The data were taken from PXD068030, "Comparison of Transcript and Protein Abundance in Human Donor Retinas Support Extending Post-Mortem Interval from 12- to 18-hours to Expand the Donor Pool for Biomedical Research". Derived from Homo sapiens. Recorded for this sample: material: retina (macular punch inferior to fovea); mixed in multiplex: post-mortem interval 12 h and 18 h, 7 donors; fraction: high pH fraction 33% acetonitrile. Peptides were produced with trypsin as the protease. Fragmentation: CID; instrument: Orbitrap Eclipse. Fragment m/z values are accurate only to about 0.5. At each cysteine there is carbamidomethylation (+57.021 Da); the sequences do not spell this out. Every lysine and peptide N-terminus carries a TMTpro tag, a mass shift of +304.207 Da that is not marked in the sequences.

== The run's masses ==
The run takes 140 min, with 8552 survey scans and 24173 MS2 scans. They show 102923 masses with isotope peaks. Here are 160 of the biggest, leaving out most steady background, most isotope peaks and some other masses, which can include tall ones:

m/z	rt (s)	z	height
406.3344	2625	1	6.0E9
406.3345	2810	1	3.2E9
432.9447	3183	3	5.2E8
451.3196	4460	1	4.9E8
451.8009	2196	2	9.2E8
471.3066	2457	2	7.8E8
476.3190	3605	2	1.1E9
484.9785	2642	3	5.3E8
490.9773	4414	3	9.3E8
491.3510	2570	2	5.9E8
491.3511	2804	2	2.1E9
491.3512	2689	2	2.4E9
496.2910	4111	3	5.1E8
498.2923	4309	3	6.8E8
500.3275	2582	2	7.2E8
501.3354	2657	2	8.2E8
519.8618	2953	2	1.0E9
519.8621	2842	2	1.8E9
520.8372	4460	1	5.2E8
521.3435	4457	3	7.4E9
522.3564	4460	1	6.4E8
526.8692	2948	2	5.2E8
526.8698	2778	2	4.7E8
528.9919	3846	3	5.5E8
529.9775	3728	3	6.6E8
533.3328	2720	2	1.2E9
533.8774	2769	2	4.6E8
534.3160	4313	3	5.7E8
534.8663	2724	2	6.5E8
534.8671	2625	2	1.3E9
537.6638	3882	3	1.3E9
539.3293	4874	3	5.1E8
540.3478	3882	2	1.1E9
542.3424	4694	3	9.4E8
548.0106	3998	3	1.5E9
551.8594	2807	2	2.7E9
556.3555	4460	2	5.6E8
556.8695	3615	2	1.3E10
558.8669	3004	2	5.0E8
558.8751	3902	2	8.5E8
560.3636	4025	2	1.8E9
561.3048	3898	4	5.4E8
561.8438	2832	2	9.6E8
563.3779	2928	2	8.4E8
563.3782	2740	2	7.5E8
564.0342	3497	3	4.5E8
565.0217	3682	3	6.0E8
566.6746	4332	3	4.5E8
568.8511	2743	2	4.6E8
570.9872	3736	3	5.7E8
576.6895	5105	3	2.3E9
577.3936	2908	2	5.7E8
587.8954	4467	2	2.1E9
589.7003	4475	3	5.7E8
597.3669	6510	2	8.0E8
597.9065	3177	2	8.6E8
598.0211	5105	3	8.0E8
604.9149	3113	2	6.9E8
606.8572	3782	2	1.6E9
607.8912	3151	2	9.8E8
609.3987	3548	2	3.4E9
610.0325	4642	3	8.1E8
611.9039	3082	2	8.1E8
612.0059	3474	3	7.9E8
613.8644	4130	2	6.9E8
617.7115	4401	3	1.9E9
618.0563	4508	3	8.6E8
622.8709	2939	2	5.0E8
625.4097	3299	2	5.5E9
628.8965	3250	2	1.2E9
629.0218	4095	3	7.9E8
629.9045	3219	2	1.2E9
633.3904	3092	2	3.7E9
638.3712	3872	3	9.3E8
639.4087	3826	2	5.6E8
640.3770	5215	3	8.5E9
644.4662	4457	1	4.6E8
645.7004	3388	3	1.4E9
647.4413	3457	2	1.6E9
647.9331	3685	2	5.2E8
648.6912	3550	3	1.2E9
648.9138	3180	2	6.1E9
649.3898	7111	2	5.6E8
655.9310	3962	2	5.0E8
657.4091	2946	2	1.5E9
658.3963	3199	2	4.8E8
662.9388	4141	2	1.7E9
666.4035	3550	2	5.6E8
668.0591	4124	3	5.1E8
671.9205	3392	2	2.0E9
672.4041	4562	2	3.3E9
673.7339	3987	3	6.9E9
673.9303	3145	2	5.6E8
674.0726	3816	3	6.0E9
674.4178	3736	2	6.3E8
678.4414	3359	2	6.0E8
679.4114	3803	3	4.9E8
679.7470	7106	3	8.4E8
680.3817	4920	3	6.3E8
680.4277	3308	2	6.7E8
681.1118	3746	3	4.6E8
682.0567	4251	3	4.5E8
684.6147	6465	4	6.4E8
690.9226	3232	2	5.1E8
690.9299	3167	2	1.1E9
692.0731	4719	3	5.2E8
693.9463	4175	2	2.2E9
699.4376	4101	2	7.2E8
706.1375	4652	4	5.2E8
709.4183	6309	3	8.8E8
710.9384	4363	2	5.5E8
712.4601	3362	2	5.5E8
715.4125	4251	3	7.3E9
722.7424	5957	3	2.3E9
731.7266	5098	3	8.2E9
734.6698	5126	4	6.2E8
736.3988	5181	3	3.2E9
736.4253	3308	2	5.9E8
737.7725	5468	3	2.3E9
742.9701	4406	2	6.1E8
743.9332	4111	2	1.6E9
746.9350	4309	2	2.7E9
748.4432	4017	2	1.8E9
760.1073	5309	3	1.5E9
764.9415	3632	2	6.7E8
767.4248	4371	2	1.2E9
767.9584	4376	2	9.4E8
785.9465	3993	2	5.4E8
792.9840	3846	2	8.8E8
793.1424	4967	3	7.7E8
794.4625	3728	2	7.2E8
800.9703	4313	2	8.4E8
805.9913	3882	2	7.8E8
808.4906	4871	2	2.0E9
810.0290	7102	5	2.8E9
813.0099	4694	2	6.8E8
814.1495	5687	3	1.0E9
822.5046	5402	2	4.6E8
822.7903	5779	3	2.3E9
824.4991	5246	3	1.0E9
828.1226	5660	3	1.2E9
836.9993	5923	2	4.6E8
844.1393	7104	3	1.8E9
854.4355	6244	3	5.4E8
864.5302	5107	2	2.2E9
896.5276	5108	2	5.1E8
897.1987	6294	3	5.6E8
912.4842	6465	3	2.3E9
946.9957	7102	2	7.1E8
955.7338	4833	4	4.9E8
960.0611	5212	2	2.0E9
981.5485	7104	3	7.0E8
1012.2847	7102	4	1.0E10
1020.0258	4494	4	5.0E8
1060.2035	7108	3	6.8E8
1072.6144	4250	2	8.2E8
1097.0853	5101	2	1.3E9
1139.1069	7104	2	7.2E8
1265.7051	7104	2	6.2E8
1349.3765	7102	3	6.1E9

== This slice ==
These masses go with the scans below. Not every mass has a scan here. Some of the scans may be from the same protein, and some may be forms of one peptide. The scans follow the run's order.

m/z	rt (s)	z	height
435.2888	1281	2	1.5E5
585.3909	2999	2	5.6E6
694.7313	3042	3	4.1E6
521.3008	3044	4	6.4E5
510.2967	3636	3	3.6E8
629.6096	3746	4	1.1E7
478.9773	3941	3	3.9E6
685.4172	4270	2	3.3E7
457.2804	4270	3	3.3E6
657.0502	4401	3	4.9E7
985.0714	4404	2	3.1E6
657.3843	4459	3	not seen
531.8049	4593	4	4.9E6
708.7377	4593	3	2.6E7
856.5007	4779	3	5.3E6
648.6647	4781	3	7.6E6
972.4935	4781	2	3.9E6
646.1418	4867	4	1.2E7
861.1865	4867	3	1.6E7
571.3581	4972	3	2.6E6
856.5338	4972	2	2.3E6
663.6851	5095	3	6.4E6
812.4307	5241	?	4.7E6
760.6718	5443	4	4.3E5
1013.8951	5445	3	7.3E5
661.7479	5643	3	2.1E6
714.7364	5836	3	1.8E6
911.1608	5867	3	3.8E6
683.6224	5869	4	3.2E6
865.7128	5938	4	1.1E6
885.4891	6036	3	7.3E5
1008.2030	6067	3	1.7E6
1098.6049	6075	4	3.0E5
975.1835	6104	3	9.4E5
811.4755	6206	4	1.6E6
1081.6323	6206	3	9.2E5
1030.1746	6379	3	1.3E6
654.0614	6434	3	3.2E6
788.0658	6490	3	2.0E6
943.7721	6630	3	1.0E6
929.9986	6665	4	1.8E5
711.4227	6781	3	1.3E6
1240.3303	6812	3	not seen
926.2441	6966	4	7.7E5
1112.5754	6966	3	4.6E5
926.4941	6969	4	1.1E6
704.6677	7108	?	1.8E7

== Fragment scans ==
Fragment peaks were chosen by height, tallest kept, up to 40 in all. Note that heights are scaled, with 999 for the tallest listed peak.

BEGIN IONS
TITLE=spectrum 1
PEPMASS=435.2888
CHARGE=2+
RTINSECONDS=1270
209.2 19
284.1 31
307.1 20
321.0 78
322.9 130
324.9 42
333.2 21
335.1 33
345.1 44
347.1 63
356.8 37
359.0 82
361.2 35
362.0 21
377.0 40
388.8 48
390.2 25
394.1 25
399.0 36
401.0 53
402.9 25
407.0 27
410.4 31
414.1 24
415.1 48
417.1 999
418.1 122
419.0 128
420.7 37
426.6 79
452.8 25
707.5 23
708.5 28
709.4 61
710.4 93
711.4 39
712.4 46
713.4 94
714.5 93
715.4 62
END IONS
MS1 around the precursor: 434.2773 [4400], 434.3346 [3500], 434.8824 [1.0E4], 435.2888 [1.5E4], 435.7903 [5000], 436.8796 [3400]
Explained peaks: no ion series assigned
Candidates, best first: unidentified

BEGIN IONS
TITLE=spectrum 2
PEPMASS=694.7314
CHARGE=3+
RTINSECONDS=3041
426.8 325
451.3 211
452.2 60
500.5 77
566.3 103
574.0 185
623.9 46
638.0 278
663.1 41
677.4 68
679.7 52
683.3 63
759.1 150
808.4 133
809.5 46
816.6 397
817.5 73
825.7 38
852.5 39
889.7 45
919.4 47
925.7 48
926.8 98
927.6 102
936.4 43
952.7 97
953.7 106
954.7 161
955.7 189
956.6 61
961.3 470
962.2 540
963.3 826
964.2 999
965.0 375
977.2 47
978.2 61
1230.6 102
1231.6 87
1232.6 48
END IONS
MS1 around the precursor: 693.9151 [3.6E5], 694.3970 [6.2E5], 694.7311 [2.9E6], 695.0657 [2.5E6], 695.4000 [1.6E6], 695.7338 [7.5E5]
Explained peaks: {"426.8": "b2^2+", "451.3": "y1", "452.2": "y1 isotope", "500.5": "b3^2+", "566.3": "y2", "574.0": "b4^2+", "638.0": "b5^2+", "677.4": "y3-NH3", "759.1": "b7^2+", "808.4": "y4", "809.5": "y4 isotope", "816.6": "b8^2+", "852.5": "b2", "919.4": "y5-NH3", "936.4": "y5", "1230.6": "y7", "1231.6": "y7 isotope"}
Candidates, best first: {"KDFFQNQDK": "near certain, 99%"}

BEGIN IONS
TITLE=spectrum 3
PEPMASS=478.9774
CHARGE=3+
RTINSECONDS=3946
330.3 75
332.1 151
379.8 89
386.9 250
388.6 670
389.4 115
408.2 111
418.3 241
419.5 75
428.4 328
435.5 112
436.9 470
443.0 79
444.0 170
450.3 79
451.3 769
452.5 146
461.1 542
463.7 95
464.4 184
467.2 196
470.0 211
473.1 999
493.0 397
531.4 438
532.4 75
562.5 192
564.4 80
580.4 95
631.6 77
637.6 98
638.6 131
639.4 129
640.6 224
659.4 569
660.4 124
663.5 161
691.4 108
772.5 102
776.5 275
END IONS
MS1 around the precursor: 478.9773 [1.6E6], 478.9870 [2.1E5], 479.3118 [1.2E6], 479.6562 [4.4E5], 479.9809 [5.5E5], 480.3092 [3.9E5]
Explained peaks: {"330.3": "b3^2+", "386.9": "b4^2+", "388.6": "y4^2+", "418.3": "b1", "419.5": "b1 isotope", "435.5": "b5^2+", "451.3": "y1", "452.5": "y1 isotope", "473.1": "parent-H2O^3+", "493.0": "b6^2+", "531.4": "b2", "532.4": "b2 isotope", "631.6": "a3", "659.4": "b3", "660.4": "b3 isotope", "663.5": "y3", "772.5": "b4", "776.5": "y4"}
Candidates, best first: {"LLQLPDK": "likely, 75%"}

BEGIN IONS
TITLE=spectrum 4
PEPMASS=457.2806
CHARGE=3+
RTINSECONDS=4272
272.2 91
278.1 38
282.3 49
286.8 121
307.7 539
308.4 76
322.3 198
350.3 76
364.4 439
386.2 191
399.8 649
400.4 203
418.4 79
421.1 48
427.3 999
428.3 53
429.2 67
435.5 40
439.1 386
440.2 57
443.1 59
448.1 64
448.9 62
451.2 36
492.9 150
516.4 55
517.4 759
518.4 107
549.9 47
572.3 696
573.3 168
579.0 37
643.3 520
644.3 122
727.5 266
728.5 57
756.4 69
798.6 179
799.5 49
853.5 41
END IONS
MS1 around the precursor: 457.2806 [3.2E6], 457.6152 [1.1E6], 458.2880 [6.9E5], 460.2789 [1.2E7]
Explained peaks: {"272.2": "y2", "286.8": "y4^2+", "307.7": "b3^2+", "322.3": "y5^2+", "364.4": "b4^2+", "386.2": "y3", "399.8": "b5^2+", "418.4": "b1", "427.3": "y7^2+", "492.9": "b6^2+", "517.4": "b2", "518.4": "b2 isotope", "549.9": "b7^2+", "572.3": "y4", "573.3": "y4 isotope", "643.3": "y5", "644.3": "y5 isotope", "727.5": "b4", "728.5": "b4 isotope", "756.4": "y6", "798.6": "b5", "799.5": "b5 isotope", "853.5": "y7"}
Candidates, best first: {"IVPLAWNPR": "near certain, 99%"}

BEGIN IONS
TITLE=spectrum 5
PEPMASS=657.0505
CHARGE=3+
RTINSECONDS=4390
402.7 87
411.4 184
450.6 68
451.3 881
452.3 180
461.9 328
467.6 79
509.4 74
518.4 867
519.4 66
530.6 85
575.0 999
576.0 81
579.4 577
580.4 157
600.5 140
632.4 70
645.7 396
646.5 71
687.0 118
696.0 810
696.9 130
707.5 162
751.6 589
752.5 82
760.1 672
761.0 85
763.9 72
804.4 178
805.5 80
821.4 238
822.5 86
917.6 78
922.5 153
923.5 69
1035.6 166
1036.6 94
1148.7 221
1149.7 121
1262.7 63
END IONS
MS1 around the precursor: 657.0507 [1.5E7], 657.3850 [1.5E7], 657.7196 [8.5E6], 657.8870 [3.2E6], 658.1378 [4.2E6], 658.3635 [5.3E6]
Explained peaks: {"411.4": "y4^2+", "451.3": "y1", "461.9": "b6^2+", "518.4": "b7^2+", "575.0": "b8^2+", "579.4": "y2", "580.4": "y2 isotope", "687.0": "b10-H2O^2+", "696.0": "b10^2+", "707.5": "y3", "760.1": "b11^2+", "804.4": "y4-NH3", "805.5": "y4-NH3 isotope", "821.4": "y4", "822.5": "y4 isotope", "917.6": "y5-NH3", "922.5": "b6", "923.5": "b6 isotope", "1035.6": "b7", "1036.6": "b7 isotope", "1148.7": "b8", "1149.7": "b8 isotope", "1262.7": "b9"}
Candidates, best first: {"FGGVQELLNQQK": "near certain, 99%"}

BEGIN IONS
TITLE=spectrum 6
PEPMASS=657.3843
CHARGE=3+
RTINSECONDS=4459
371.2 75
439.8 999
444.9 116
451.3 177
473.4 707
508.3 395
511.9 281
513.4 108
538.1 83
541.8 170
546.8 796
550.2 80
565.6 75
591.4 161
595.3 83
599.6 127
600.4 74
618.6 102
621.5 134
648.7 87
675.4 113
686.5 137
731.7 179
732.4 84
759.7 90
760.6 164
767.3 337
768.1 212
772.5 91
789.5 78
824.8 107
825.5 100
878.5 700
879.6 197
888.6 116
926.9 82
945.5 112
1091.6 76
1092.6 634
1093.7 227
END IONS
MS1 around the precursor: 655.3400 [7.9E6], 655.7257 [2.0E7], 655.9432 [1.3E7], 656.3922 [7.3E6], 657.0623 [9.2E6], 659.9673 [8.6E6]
Explained peaks: {"439.8": "y5^2+", "444.9": "b6^2+", "451.3": "y1", "473.4": "b7^2+", "508.3": "y2", "513.4": "y6^2+", "538.1": "b8-H2O^2+", "541.8": "y7^2+", "546.8": "b8^2+", "591.4": "y8^2+", "595.3": "b9^2+", "621.5": "y3", "675.4": "b10^2+", "760.6": "b12^2+", "772.5": "b5-NH3", "789.5": "b5", "878.5": "y5", "879.6": "y5 isotope", "888.6": "b6", "945.5": "b7", "1092.6": "b8", "1093.7": "b8 isotope"}
Candidates, best first: {"ASVVQVGFPCLGK": "near certain, 99%"}

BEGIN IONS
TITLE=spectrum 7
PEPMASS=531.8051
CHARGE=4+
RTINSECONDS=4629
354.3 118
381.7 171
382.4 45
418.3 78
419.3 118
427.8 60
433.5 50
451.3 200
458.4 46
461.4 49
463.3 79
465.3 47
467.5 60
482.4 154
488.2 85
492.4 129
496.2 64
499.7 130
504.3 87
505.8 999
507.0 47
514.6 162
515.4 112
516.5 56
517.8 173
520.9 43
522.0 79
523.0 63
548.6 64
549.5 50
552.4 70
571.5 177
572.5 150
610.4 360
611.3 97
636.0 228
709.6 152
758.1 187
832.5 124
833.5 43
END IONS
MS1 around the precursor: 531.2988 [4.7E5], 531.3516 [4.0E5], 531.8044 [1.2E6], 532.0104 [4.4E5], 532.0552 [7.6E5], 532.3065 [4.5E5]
Explained peaks: {"451.3": "y1", "458.4": "y5^2+", "463.3": "b2", "492.4": "b6^2+", "505.8": "y10^3+", "571.5": "y7^2+", "610.4": "b3", "611.3": "b3 isotope", "636.0": "y8^2+", "709.6": "y9^2+", "758.1": "y10^2+"}
Candidates, best first: {"SAFPFELLHTPEK": "near certain, 99%"}

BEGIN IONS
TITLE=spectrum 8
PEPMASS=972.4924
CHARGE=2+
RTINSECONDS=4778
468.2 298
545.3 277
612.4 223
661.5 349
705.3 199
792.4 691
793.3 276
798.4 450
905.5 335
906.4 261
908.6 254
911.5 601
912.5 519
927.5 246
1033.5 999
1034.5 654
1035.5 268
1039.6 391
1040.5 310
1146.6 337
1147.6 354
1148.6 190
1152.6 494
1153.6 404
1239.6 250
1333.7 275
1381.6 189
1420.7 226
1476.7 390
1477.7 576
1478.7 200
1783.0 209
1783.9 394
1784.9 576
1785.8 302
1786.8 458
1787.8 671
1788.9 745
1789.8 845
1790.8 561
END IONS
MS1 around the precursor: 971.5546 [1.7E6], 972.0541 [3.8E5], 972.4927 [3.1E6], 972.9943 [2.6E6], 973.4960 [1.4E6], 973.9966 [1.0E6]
Explained peaks: {"468.2": "b1", "545.3": "y4", "612.4": "b3", "705.3": "y5", "792.4": "y6", "793.3": "y6 isotope", "798.4": "b4", "905.5": "y7", "911.5": "b5", "1033.5": "y9", "1034.5": "y9 isotope", "1039.6": "b7", "1040.5": "b7 isotope", "1146.6": "y10", "1152.6": "b8", "1153.6": "b8 isotope", "1239.6": "b9", "1381.6": "b10-H2O", "1476.7": "y13"}
Candidates, best first: {"YGSWLGAISCPICR": "near certain, 99%"}

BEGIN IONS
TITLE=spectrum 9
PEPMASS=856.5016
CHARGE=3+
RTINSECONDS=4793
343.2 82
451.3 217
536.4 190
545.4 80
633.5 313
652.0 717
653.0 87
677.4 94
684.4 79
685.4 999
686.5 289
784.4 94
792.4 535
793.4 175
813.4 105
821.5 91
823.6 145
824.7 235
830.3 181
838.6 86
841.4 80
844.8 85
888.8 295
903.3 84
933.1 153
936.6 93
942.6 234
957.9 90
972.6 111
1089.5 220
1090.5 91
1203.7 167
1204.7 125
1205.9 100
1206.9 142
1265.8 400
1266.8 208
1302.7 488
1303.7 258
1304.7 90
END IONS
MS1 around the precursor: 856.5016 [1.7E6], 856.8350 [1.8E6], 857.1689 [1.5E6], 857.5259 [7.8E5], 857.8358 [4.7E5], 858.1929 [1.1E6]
Explained peaks: {"343.2": "y3^2+", "451.3": "y1", "545.4": "b8^2+", "633.5": "y9^2+", "652.0": "b10^2+", "677.4": "b4", "685.4": "y3", "686.5": "y3 isotope", "784.4": "y4", "792.4": "b5", "793.4": "b5 isotope", "813.4": "b13^2+", "888.8": "y14^2+", "933.1": "b16-H2O^2+", "942.6": "y6", "972.6": "y16-H2O^2+ or b7-H2O", "1089.5": "b8", "1090.5": "b8 isotope", "1203.7": "b9", "1204.7": "b9 isotope", "1265.8": "y9", "1266.8": "y9 isotope", "1302.7": "b10", "1303.7": "b10 isotope"}
Candidates, best first: {"GIMADPTVNVPLLGTVPHK": "near certain, 99%"}

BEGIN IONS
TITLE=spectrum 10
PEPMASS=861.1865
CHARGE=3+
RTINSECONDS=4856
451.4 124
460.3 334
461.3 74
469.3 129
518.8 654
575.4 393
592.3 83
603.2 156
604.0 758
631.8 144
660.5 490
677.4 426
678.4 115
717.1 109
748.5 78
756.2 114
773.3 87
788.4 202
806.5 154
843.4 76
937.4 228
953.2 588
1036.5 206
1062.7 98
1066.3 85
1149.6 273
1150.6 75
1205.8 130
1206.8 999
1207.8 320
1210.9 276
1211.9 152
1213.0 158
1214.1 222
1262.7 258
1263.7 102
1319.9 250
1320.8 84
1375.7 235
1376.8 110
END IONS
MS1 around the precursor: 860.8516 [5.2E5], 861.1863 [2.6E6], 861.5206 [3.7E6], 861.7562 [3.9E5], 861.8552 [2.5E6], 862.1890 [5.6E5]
Explained peaks: {"451.4": "y1", "469.3": "b6^2+", "518.8": "b7^2+", "575.4": "b8^2+", "592.3": "b3", "604.0": "y5^2+", "631.8": "b9^2+", "660.5": "y6^2+", "677.4": "y3", "678.4": "y3 isotope", "717.1": "y7^2+", "788.4": "b5-H2O", "806.5": "b5", "937.4": "b6", "953.2": "b12^2+", "1036.5": "b7", "1066.3": "b14^2+", "1149.6": "b8", "1150.6": "b8 isotope", "1206.8": "y5", "1207.8": "y5 isotope", "1262.7": "b9", "1263.7": "b9 isotope", "1319.9": "y6", "1320.8": "y6 isotope", "1375.7": "b10", "1376.8": "b10 isotope"}
Candidates, best first: {"GDDITMVLILPKPEK": "near certain, 99%"}

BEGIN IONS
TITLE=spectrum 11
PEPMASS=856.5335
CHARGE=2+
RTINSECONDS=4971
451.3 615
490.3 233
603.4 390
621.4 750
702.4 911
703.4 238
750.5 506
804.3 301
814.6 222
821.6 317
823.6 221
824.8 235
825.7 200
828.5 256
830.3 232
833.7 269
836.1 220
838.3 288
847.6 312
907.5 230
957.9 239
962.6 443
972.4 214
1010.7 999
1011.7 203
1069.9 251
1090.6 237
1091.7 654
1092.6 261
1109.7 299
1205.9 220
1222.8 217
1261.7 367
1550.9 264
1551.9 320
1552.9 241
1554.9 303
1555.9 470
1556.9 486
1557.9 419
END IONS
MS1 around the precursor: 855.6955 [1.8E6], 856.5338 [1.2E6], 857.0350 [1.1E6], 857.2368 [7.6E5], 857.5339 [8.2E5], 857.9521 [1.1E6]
Explained peaks: {"451.3": "y1", "490.3": "b2", "603.4": "b3", "621.4": "y3", "702.4": "b4", "703.4": "b4 isotope", "750.5": "y4", "847.6": "parent-H2O^2+", "962.6": "b6", "1010.7": "y6", "1011.7": "y6 isotope", "1091.7": "b7", "1109.7": "y7", "1222.8": "y8", "1261.7": "b9"}
Candidates, best first: {"GQLVFLEGLK": "near certain, 99%"}

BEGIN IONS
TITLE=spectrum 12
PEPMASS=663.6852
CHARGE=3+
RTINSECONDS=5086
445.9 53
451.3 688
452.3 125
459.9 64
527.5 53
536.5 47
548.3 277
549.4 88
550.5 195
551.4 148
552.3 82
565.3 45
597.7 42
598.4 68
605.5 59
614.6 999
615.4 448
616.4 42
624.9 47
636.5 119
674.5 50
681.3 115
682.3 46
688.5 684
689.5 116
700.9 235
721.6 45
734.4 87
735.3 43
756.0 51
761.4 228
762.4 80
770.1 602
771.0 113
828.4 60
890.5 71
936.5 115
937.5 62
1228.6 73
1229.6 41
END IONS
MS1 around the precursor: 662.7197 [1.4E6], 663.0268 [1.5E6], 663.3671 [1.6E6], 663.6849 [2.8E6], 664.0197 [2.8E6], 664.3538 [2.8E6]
Explained peaks: {"445.9": "y4^2+", "451.3": "y1", "452.3": "y1 isotope", "459.9": "b6-H2O^2+", "527.5": "y5^2+", "548.3": "b2", "549.4": "b2 isotope", "550.5": "b7^2+", "614.6": "y2 or b8^2+", "674.5": "a4", "688.5": "b9^2+", "721.6": "y9^2+", "761.4": "y3", "762.4": "y3 isotope", "770.1": "b10^2+", "890.5": "y4", "936.5": "b6", "937.5": "b6 isotope", "1228.6": "b8", "1229.6": "b8 isotope"}
Candidates, best first: {"GWPGSFYEFYK": "near certain, 99%"}

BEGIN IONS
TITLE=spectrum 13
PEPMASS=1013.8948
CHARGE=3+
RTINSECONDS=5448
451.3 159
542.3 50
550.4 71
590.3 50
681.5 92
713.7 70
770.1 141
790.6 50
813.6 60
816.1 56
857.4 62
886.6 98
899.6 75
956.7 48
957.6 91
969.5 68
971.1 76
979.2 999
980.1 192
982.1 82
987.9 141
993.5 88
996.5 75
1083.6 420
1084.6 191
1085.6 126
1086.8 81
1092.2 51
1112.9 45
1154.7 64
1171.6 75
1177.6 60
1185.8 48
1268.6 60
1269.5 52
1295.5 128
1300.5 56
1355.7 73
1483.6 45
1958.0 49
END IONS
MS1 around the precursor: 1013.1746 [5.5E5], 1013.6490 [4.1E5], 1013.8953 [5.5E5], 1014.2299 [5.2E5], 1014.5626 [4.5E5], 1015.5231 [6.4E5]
Explained peaks: {"451.3": "y1", "542.3": "y7^2+", "550.4": "y2", "590.3": "b3", "681.5": "y3", "770.1": "b13-H2O^2+", "857.4": "b6", "886.6": "b15^2+", "899.6": "y5", "979.2": "b17^2+", "1083.6": "y7", "1084.6": "y7 isotope", "1092.2": "y18^2+", "1177.6": "y20^2+", "1268.6": "y9", "1269.5": "y9 isotope", "1295.5": "b23^2+", "1355.7": "y10", "1483.6": "y11"}
Candidates, best first: {"VVSPGIDLSGLTLQSNAPSSMMVK": "near certain, 99%"}

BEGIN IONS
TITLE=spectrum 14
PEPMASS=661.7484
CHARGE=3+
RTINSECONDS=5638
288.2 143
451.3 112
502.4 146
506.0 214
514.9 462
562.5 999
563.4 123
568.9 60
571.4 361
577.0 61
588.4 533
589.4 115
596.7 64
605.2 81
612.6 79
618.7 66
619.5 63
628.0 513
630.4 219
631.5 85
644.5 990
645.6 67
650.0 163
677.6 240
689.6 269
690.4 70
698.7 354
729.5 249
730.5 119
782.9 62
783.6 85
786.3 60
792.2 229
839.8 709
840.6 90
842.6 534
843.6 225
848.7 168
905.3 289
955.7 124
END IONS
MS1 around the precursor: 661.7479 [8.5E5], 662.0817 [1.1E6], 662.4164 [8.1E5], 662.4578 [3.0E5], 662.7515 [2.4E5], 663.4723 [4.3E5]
Explained peaks: {"288.2": "y2", "502.4": "y4", "506.0": "b7-H2O^2+", "514.9": "b7^2+", "562.5": "b8-H2O^2+", "571.4": "b8^2+", "577.0": "y10-H2O^2+", "588.4": "b3", "589.4": "b3 isotope", "628.0": "b9^2+", "630.4": "y5", "631.5": "y5 isotope", "650.0": "y11^2+", "677.6": "b10^2+", "689.6": "y12-H2O^2+", "698.7": "y12^2+", "729.5": "y6", "730.5": "y6 isotope", "783.6": "y14^2+", "792.2": "b12^2+", "839.8": "b13-H2O^2+", "842.6": "y7", "843.6": "y7 isotope", "848.7": "b13^2+", "905.3": "b14^2+", "955.7": "y8"}
Candidates, best first: {"LGIPQNTILVQTLLR": "near certain, 99%"}

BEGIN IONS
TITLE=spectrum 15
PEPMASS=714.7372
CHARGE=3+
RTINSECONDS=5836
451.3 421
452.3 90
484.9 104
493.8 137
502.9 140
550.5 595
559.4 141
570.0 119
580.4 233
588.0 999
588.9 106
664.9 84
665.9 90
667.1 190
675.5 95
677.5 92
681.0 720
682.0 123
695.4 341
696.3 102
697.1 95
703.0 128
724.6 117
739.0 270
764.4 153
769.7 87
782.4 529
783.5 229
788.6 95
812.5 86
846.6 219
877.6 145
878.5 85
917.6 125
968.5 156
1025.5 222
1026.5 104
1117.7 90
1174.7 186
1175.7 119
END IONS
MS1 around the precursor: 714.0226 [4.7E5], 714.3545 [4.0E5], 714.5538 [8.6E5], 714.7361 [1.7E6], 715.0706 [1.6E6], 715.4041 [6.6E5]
Explained peaks: {"451.3": "y1", "452.3": "y1 isotope", "484.9": "y5^2+", "493.8": "b7-H2O^2+", "502.9": "b7^2+", "550.5": "b8-H2O^2+", "559.4": "b8^2+", "570.0": "y7^2+", "580.4": "y2", "588.0": "b9^2+", "675.5": "b4", "681.0": "b10^2+", "695.4": "y3", "696.3": "y3 isotope", "724.6": "b11^2+", "764.4": "y4-H2O", "782.4": "y4", "783.5": "y4 isotope", "788.6": "b5", "846.6": "b13^2+", "917.6": "b6", "968.5": "y5", "1025.5": "y6", "1026.5": "y6 isotope", "1117.7": "b8", "1174.7": "b9", "1175.7": "b9 isotope"}
Candidates, best first: {"IASVIESLGWSDEK": "near certain, 99%"}

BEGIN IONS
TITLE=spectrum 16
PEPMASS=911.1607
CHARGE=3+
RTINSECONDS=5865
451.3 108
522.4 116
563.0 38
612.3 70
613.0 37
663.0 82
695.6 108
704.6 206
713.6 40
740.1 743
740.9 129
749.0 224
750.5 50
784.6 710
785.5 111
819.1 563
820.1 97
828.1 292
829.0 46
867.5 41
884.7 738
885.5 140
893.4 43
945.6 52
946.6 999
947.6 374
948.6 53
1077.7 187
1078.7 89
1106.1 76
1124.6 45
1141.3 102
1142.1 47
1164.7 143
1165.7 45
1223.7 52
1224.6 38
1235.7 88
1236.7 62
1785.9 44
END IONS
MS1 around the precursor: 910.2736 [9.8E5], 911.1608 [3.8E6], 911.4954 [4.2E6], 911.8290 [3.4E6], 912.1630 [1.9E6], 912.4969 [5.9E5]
Explained peaks: {"451.3": "y1", "522.4": "y2", "563.0": "b8^2+", "612.3": "b9^2+", "663.0": "b10^2+", "695.6": "y11-H2O^2+", "704.6": "y11^2+ or b11-H2O^2+", "713.6": "b11^2+", "740.1": "b12-H2O^2+", "749.0": "b12^2+", "750.5": "y4", "784.6": "b13^2+", "819.1": "b14-H2O^2+", "828.1": "b14^2+", "867.5": "b5", "884.7": "b15-H2O^2+", "893.4": "b15^2+", "946.6": "y6", "947.6": "y6 isotope", "1077.7": "y7", "1078.7": "y7 isotope", "1124.6": "b8", "1141.3": "b20^2+", "1164.7": "y8", "1165.7": "y8 isotope", "1223.7": "b9", "1224.6": "b9 isotope", "1235.7": "y9", "1236.7": "y9 isotope", "1785.9": "b15"}
Candidates, best first: {"CASMISGLVTTAASMPVDIAK": "near certain, 99%"}

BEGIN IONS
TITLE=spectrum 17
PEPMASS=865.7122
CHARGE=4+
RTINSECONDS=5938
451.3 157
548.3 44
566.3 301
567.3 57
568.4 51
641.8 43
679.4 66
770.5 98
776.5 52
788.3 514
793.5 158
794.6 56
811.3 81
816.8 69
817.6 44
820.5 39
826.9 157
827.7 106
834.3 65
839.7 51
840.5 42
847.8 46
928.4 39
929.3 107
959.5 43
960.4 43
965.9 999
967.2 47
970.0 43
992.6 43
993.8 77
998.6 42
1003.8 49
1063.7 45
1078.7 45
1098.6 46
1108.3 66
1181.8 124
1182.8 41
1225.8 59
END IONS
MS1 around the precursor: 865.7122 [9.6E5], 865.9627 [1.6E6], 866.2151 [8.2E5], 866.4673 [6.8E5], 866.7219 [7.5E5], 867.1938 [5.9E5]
Explained peaks: {"451.3": "y1", "548.3": "y2-H2O", "566.3": "y2", "567.3": "y2 isotope", "679.4": "y3", "770.5": "b9^2+", "776.5": "y4-NH3", "793.5": "y4", "794.6": "y4 isotope", "826.9": "b10^2+", "929.3": "b12^2+", "993.8": "b13^2+", "1098.6": "y7", "1108.3": "b15^2+", "1181.8": "b16^2+"}
Candidates, best first: {"DKPSVFSGLLGFEDNFSSMNLDK": "near certain, 99%"}

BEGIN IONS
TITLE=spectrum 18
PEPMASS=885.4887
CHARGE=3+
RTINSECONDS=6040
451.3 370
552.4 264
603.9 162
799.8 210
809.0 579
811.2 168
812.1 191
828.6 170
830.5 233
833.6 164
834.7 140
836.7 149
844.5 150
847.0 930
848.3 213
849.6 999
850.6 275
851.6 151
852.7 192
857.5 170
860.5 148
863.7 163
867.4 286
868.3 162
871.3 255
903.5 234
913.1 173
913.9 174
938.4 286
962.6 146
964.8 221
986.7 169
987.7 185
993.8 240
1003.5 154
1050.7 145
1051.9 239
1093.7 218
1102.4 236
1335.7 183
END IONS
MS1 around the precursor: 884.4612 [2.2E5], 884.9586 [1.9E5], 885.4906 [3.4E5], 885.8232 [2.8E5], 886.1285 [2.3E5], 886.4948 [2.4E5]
Explained peaks: {"451.3": "y1", "847.0": "b12^2+", "849.6": "y5", "850.6": "y5 isotope", "903.5": "b13^2+", "962.6": "y6", "1093.7": "b7 or b17-H2O^2+", "1335.7": "b9"}
Candidates, best first: {"LMEGMQVLEWNGIPLTSK": "very likely, 90%"}

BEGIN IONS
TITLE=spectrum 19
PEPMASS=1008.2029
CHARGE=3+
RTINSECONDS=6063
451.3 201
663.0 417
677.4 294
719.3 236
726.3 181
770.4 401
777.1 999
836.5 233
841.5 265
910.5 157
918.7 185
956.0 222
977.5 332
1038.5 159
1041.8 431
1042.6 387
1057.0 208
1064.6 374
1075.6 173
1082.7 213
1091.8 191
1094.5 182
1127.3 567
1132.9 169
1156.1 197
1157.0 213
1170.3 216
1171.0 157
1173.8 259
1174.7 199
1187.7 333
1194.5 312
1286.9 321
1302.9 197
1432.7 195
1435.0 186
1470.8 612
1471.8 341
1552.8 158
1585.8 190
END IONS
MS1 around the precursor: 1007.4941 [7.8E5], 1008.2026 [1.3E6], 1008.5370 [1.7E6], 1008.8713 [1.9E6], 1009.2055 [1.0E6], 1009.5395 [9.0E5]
Explained peaks: no ion series assigned
Candidates, best first: no peptide assigned

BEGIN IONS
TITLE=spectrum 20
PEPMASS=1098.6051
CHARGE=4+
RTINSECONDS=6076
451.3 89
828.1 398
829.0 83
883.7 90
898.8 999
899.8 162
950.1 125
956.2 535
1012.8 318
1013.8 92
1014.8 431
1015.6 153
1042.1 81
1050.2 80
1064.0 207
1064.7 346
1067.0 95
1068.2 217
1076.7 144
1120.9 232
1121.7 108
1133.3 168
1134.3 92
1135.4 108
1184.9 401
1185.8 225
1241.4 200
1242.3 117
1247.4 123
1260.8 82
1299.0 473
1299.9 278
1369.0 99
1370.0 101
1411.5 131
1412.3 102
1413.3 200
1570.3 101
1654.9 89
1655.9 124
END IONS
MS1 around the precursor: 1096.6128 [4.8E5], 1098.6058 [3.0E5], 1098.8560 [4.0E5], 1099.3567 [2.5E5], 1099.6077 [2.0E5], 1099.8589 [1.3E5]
Explained peaks: {"451.3": "y1", "828.1": "b12^2+", "883.7": "y2", "898.8": "y10^2+", "950.1": "b14^2+", "956.2": "y11^2+", "1012.8": "y12^2+", "1014.8": "b15^2+", "1064.0": "b16^2+", "1076.7": "y13^2+", "1120.9": "b17^2+", "1133.3": "y14^2+", "1184.9": "b18^2+", "1241.4": "b19^2+", "1247.4": "y16^2+", "1299.0": "b20^2+", "1370.0": "y6", "1654.9": "b12"}
Candidates, best first: {"LTRPGSSYFNLNPFEVLQIDPEVTDEEIKK": "very likely, 90%"}

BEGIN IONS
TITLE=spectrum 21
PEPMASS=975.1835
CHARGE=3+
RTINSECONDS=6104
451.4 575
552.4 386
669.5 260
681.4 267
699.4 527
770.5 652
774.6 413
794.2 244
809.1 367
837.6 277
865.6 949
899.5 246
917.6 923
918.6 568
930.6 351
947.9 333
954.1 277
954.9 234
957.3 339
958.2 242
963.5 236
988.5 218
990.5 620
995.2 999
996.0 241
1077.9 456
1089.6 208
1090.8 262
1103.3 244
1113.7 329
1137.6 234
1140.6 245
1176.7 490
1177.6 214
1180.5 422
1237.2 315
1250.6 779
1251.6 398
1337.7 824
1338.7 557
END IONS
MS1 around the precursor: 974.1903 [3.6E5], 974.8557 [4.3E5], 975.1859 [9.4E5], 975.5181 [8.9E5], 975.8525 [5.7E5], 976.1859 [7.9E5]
Explained peaks: {"451.4": "y1", "552.4": "y2", "669.5": "b9^2+", "681.4": "y3-H2O", "699.4": "y3", "770.5": "y4", "774.6": "b11^2+", "794.2": "y12^2+", "809.1": "b12-H2O^2+", "837.6": "y13^2+", "865.6": "b13-H2O^2+", "899.5": "y5-H2O", "917.6": "y5", "918.6": "y5 isotope", "988.5": "y6", "990.5": "b6", "995.2": "b16-H2O^2+", "1077.9": "b17^2+", "1089.6": "y7", "1137.6": "b7", "1176.7": "y8", "1177.6": "y8 isotope", "1237.2": "b20^2+", "1250.6": "b8", "1251.6": "b8 isotope", "1337.7": "b9", "1338.7": "b9 isotope"}
Candidates, best first: {"NDNDNIFLSPLSISTAFAM[+15.9949]TK": "near certain, 99%"}

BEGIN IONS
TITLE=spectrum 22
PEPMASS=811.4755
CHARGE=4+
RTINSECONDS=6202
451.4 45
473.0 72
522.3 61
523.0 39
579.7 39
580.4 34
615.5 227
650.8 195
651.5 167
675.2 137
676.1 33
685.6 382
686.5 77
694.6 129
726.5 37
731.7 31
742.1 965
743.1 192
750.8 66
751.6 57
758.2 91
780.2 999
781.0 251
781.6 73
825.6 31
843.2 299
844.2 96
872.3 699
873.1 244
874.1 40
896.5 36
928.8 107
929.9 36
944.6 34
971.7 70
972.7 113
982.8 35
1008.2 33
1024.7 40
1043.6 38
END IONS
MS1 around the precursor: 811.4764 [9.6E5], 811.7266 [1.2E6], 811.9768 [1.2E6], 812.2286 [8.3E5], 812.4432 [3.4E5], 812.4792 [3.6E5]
Explained peaks: {"615.5": "b9^2+", "675.2": "y12^2+", "694.6": "b11^2+", "726.5": "y6", "780.2": "y14^2+", "825.6": "y7", "843.2": "b14^2+", "872.3": "y16^2+", "896.5": "y8", "928.8": "y17^2+", "944.6": "b6", "1024.7": "y9", "1043.6": "b7"}
Candidates, best first: {"LGEIQVVDAASLLAPLPQVQAVTISHIR": "very likely, 90%"}

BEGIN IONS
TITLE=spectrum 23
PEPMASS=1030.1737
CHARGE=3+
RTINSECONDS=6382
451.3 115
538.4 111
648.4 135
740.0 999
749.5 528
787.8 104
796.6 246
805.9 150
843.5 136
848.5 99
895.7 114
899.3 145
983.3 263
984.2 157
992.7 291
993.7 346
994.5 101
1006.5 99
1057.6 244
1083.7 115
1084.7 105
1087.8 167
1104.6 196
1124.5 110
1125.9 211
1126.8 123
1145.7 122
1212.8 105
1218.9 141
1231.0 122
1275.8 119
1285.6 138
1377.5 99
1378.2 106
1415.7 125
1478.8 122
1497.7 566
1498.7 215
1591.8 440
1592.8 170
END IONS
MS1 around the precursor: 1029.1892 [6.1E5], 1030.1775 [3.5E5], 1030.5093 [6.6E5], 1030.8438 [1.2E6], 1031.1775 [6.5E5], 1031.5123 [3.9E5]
Explained peaks: {"648.4": "y5", "740.0": "b10^2+", "749.5": "y13^2+", "796.6": "b11^2+", "805.9": "y14^2+", "843.5": "b4", "848.5": "y7", "1006.5": "y9", "1057.6": "b6", "1285.6": "b20^2+", "1478.8": "b10", "1497.7": "y13", "1498.7": "y13 isotope", "1591.8": "b11", "1592.8": "b11 isotope"}
Candidates, best first: {"DYFLTISGNYLPSCFGTSLEALCR": "very likely, 90%"}

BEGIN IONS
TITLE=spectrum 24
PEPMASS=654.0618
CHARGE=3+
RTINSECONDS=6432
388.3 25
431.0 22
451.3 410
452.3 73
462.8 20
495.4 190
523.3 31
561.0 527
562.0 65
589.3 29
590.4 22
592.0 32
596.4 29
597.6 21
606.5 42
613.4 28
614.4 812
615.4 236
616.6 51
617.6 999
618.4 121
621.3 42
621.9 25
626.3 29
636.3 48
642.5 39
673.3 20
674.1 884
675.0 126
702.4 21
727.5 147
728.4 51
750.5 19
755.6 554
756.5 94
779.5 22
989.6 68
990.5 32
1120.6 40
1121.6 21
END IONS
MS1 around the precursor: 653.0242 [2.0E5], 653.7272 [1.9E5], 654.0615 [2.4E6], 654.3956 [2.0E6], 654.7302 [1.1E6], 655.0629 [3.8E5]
Explained peaks: {"431.0": "b5^2+", "451.3": "y1", "452.3": "y1 isotope", "495.4": "b6^2+", "561.0": "b7^2+", "596.4": "y2-H2O", "614.4": "y2", "617.6": "b8^2+", "674.1": "b9^2+", "727.5": "y3", "728.4": "y3 isotope", "755.6": "b10^2+", "989.6": "b6", "990.5": "b6 isotope", "1120.6": "b7", "1121.6": "b7 isotope"}
Candidates, best first: {"LLSIEEMLIYK": "near certain, 99%"}

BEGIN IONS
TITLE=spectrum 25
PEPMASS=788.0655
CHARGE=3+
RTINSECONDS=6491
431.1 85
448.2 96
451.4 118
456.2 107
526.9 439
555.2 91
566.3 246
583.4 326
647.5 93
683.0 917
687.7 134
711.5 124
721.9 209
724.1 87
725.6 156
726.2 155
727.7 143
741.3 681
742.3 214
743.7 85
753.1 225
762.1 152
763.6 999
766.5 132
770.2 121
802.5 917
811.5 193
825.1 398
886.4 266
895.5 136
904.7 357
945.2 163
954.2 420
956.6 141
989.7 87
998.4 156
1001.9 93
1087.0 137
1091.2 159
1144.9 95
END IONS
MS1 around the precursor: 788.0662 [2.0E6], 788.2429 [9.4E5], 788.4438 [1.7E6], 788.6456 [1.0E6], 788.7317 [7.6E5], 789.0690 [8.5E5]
Explained peaks: {"456.2": "y3", "555.2": "y4", "583.4": "b8^2+", "647.5": "b9^2+", "683.0": "b10^2+", "711.5": "b11^2+", "741.3": "y5", "742.3": "y5 isotope", "753.1": "b12-H2O^2+", "762.1": "b12^2+", "766.5": "b4", "802.5": "b13-H2O^2+", "811.5": "b13^2+", "895.5": "b14-H2O^2+", "904.7": "b14^2+", "945.2": "b15-H2O^2+", "954.2": "b15^2+", "998.4": "y8", "1091.2": "b17^2+"}
Candidates, best first: {"ANYLSQALQAGTVWVNCY": "very likely, 90%"}

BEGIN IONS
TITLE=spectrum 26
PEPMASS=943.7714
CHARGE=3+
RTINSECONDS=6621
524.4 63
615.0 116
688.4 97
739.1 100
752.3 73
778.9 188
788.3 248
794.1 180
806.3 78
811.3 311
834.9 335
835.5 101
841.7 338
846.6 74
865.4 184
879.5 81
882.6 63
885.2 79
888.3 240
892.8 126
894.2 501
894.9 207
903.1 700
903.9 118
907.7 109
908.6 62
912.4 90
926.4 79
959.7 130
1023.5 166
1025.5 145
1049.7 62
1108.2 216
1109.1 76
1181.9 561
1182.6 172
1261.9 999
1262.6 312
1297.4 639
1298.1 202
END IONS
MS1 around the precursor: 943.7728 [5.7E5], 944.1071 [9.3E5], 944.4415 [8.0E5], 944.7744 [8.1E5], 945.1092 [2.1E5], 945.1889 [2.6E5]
Explained peaks: {"615.0": "y5 or b8^2+", "688.4": "b9^2+", "752.3": "y6", "806.3": "b4", "846.6": "b12^2+", "894.2": "b13-H2O^2+", "903.1": "b13^2+", "912.4": "y7", "959.7": "b14^2+", "1025.5": "y8", "1108.2": "b16^2+", "1181.9": "b17^2+", "1261.9": "b18^2+", "1297.4": "b19^2+"}
Candidates, best first: {"QFLLDSGYFSDNILCHFCASM": "very likely, 90%"}

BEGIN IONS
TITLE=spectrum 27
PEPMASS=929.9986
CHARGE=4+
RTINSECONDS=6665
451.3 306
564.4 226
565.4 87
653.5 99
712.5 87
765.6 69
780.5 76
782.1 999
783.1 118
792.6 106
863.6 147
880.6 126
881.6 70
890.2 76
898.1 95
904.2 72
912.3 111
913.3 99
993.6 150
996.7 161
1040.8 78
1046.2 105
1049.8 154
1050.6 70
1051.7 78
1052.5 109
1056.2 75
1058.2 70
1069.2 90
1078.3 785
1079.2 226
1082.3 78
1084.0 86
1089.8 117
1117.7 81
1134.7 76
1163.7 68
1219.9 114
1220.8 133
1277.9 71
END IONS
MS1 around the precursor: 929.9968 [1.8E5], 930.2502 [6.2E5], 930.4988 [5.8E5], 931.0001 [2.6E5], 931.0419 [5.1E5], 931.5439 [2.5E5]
Explained peaks: {"451.3": "y1", "564.4": "y2", "565.4": "y2 isotope", "782.1": "b12^2+", "792.6": "y4", "863.6": "y14^2+ or b5-NH3", "880.6": "b5", "881.6": "b5 isotope", "904.2": "y15-H2O^2+", "993.6": "b6", "996.7": "b16^2+", "1049.8": "y17^2+", "1050.6": "b7", "1069.2": "y18-H2O^2+", "1078.3": "y18^2+", "1082.3": "b18^2+", "1117.7": "b19^2+", "1134.7": "y19^2+", "1163.7": "b8", "1277.9": "y22^2+"}
Candidates, best first: {"ANLNYIGLDGNIGCLVNGAGLAMATM[+15.9949]DIIK": "likely, 70%", "ANLNYIGLDGNIGCLVNGAGLAM[+15.9949]ATMDIIK": "long shot, 20%"}

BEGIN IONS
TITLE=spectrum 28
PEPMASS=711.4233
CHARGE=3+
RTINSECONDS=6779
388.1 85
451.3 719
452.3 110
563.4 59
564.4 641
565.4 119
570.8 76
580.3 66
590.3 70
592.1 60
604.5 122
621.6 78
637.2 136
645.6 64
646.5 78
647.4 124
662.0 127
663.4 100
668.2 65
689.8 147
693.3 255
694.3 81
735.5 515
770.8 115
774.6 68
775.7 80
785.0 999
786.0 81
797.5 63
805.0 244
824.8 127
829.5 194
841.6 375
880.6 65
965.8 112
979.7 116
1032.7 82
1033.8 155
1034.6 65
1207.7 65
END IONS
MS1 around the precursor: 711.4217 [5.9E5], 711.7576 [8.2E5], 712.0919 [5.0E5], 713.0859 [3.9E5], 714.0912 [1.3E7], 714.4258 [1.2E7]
Explained peaks: {"451.3": "y1", "452.3": "y1 isotope", "564.4": "y2", "565.4": "y2 isotope", "604.5": "b8^2+ or b3", "645.6": "y3-H2O", "646.5": "y3-NH3", "662.0": "b9^2+", "663.4": "y3", "735.5": "b10^2+", "785.0": "b11^2+", "841.6": "b12^2+", "880.6": "b5", "979.7": "b6", "1207.7": "b8"}
Candidates, best first: {"VISYLVDLDM[+15.9949]VLK": "near certain, 99%"}

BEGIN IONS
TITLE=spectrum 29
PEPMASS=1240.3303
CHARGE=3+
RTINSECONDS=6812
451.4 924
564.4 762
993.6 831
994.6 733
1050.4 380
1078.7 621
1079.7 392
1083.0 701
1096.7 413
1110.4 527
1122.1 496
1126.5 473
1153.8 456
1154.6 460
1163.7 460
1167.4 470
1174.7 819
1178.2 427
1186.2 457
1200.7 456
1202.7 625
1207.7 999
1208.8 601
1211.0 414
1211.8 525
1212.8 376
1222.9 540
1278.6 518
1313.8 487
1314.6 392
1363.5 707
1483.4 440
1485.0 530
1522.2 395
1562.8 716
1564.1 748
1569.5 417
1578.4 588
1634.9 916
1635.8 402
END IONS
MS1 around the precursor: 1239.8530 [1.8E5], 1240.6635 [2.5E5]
Explained peaks: {"451.4": "y1", "564.4": "y2", "993.6": "b6", "1163.7": "b8", "1202.7": "b21^2+", "1278.6": "b9", "1313.8": "y9", "1562.8": "b12"}
Candidates, best first: {"ANLNYIGLDGNIGCLVNGAGLAM[+15.9949]ATMDIIK with an M+2 precursor": "toss-up, 50%", "ANLNYIGLDGNIGCLVNGAGLAMATM[+15.9949]DIIK with an M+2 precursor": "long shot, 35%"}

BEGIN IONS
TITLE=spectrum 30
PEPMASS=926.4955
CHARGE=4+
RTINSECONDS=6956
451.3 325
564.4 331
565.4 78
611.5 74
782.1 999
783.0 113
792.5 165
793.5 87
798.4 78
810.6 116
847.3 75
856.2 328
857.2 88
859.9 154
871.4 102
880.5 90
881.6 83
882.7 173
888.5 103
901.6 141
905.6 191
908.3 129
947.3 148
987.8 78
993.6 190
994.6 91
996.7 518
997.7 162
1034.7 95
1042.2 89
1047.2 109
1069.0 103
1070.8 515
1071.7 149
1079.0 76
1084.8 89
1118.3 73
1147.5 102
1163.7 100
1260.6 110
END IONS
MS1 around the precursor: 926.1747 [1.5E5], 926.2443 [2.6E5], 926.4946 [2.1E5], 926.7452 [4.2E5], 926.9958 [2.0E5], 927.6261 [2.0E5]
Explained peaks: {"451.3": "y1", "564.4": "y2", "565.4": "y2 isotope", "782.1": "b12^2+", "792.5": "y4", "793.5": "y4 isotope", "798.4": "y13^2+", "810.6": "b13^2+", "856.2": "y14^2+", "880.5": "b5", "905.6": "y15^2+", "947.3": "b15^2+", "987.8": "b16-H2O^2+", "993.6": "b6", "994.6": "b6 isotope", "996.7": "b16^2+", "1042.2": "y17^2+", "1070.8": "y18^2+", "1163.7": "b8", "1260.6": "b9-H2O"}
Candidates, best first: {"ANLNYIGLDGNIGCLVN[+0.9840]GAGLAMATMDIIK with an M+1 precursor": "very likely, 85%"}

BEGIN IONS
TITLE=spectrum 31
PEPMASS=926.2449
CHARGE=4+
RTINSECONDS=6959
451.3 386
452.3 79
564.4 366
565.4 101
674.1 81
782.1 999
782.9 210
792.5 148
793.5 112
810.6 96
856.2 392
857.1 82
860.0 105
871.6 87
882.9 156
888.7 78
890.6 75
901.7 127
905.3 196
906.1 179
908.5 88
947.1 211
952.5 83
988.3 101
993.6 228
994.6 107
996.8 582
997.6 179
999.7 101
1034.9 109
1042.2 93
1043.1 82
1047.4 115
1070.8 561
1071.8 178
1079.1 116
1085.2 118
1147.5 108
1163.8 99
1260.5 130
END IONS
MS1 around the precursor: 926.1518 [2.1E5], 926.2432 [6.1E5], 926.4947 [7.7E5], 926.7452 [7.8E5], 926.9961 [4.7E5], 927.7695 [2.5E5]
Explained peaks: {"451.3": "y1", "452.3": "y1 isotope", "564.4": "y2", "565.4": "y2 isotope", "782.1": "b12^2+", "792.5": "y4", "810.6": "b13^2+", "856.2": "y14^2+", "890.6": "b14^2+", "947.1": "b15^2+", "993.6": "b6", "994.6": "b6 isotope", "996.8": "b16^2+", "1042.2": "y17^2+", "1070.8": "y18^2+", "1163.8": "b8"}
Candidates, best first: {"ANLNYIGLDGNIGCLVN[+0.9840]GAGLAMATMDIIK": "likely, 70%"}

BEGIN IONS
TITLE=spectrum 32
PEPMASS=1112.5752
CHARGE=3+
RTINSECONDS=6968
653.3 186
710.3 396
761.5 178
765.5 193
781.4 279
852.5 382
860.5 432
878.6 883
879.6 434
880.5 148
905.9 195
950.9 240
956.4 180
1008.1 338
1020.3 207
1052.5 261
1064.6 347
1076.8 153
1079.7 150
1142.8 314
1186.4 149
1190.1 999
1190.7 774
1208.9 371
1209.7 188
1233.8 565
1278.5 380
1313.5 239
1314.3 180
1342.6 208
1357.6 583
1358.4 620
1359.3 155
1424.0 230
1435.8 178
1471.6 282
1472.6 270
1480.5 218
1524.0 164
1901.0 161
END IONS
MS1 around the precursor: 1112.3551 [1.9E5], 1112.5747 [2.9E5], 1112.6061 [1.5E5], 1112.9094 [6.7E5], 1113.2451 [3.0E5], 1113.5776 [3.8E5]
Explained peaks: {"653.3": "y5", "710.3": "y6", "761.5": "b5", "781.4": "y7", "852.5": "y8", "860.5": "b6", "950.9": "b16^2+", "1008.1": "b18^2+", "1052.5": "y10", "1064.6": "b19^2+", "1142.8": "b21^2+", "1186.4": "b22^2+", "1233.8": "b23-H2O^2+", "1278.5": "b24^2+", "1313.5": "b25^2+", "1342.6": "b26^2+", "1424.0": "y29^2+ or b27^2+", "1435.8": "y15", "1471.6": "b12-NH3 or b28-H2O^2+", "1480.5": "b28^2+", "1524.0": "b29^2+", "1901.0": "b16"}
Candidates, best first: {"GQSALVGSSYM[+15.9949]SALEVGGLVGSIAAGYLSDR": "very likely, 90%"}

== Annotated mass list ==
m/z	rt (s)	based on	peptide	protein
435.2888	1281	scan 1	unknown	-
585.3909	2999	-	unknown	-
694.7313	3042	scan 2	KDFFQNQDK	ENGASE
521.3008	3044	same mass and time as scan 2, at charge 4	KDFFQNQDK	ENGASE
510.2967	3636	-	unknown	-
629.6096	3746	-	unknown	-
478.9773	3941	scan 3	LLQLPDK (uncertain)	-
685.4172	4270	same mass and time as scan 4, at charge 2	IVPLAWNPR	CNTNAP1
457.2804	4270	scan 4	IVPLAWNPR	CNTNAP1
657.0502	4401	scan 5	FGGVQELLNQQK	OARD1
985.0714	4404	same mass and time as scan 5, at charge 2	FGGVQELLNQQK	OARD1
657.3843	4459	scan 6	ASVVQVGFPCLGK	WIF1
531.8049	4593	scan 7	SAFPFELLHTPEK	EPHX1
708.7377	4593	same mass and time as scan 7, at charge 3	SAFPFELLHTPEK	EPHX1
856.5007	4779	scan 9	GIMADPTVNVPLLGTVPHK	WIF1
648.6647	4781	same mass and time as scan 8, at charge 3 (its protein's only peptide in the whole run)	YGSWLGAISCPICR	RNF170 (rests on one peptide)
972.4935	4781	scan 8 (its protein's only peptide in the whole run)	YGSWLGAISCPICR	RNF170 (rests on one peptide)
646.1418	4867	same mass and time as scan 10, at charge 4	GDDITMVLILPKPEK	SERPINC1
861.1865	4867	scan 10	GDDITMVLILPKPEK	SERPINC1
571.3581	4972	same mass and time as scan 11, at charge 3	GQLVFLEGLK	ELP6
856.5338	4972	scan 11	GQLVFLEGLK	ELP6
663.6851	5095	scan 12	GWPGSFYEFYK	EPHX1
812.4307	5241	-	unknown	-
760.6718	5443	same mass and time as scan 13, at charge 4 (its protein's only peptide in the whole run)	VVSPGIDLSGLTLQSNAPSSMMVK	SMAD4 (rests on one peptide)
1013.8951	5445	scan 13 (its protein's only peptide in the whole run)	VVSPGIDLSGLTLQSNAPSSMMVK	SMAD4 (rests on one peptide)
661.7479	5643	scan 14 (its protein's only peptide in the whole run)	LGIPQNTILVQTLLR	FASTKD2 (rests on one peptide)
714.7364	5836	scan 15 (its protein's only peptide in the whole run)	IASVIESLGWSDEK	PNMA8B (rests on one peptide)
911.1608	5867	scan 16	CASMISGLVTTAASMPVDIAK	SLC25A11
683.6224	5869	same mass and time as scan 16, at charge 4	CASMISGLVTTAASMPVDIAK	SLC25A11
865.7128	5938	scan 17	DKPSVFSGLLGFEDNFSSMNLDK	OCRL
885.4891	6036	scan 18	LMEGMQVLEWNGIPLTSK	PCLO
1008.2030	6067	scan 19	unknown	-
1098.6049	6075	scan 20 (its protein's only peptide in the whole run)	LTRPGSSYFNLNPFEVLQIDPEVTDEEIKK	DNAJC8 (rests on one peptide)
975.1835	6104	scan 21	NDNDNIFLSPLSISTAFAM[+15.9949]TK	SERPINC1
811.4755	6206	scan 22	LGEIQVVDAASLLAPLPQVQAVTISHIR	ENGASE
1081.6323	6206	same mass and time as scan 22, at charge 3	LGEIQVVDAASLLAPLPQVQAVTISHIR	ENGASE
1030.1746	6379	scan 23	DYFLTISGNYLPSCFGTSLEALCR	OCRL
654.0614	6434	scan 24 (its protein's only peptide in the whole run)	LLSIEEMLIYK	FPGT (rests on one peptide)
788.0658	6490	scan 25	ANYLSQALQAGTVWVNCY	ALDH2
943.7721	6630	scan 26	QFLLDSGYFSDNILCHFCASM	SLC25A11
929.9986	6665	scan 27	ANLNYIGLDGNIGCLVNGAGLAMATM[+15.9949]DIIK (site uncertain)	SUCLA2
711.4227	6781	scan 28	VISYLVDLDM[+15.9949]VLK	ALDH2
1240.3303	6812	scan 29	ANLNYIGLDGNIGCLVNGAGLAM[+15.9949]ATMDIIK with an M+2 precursor (site uncertain)	SUCLA2
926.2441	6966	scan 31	ANLNYIGLDGNIGCLVN[+0.9840]GAGLAMATMDIIK (uncertain)	SUCLA2, if the peptide is right
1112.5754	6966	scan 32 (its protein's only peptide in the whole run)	GQSALVGSSYM[+15.9949]SALEVGGLVGSIAAGYLSDR	SLC37A4 (rests on one peptide)
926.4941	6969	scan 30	ANLNYIGLDGNIGCLVN[+0.9840]GAGLAMATMDIIK with an M+1 precursor	SUCLA2
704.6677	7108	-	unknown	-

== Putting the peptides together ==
- Scans 2 and 22: 2 peptides of Cytosolic endo-beta-N-acetylglucosaminidase (ENGASE, Q8NFI3). These scans cover residues 373-381 and 601-628 of its 743 residues.
- Scans 6 and 9: 2 peptides of Wnt inhibitory factor 1 (WIF1, Q9Y5W5). These scans cover residues 112-143 of its 379 residues.
- Scans 7 and 12: 2 peptides of Epoxide hydrolase 1 (EPHX1, P07099). These scans cover residues 149-159 and 399-411 of its 455 residues.
- Scans 10 and 21: 2 peptides of Antithrombin-III (SERPINC1, P01008). These scans cover residues 103-123 and 308-322 of its 464 residues.
- Scans 16 and 26: 2 peptides of Mitochondrial 2-oxoglutarate/malate carrier protein (SLC25A11, Q02978). These scans cover residues 207-244 of its 314 residues.
- Scans 17 and 23: 2 peptides of Inositol polyphosphate 5-phosphatase OCRL (OCRL, Q01968). These scans cover residues 140-162 and 666-689 of its 901 residues.
- Scans 25 and 28: 2 peptides of Aldehyde dehydrogenase, mitochondrial (ALDH2, P05091). These scans cover residues 132-144 and 456-473 of its 517 residues.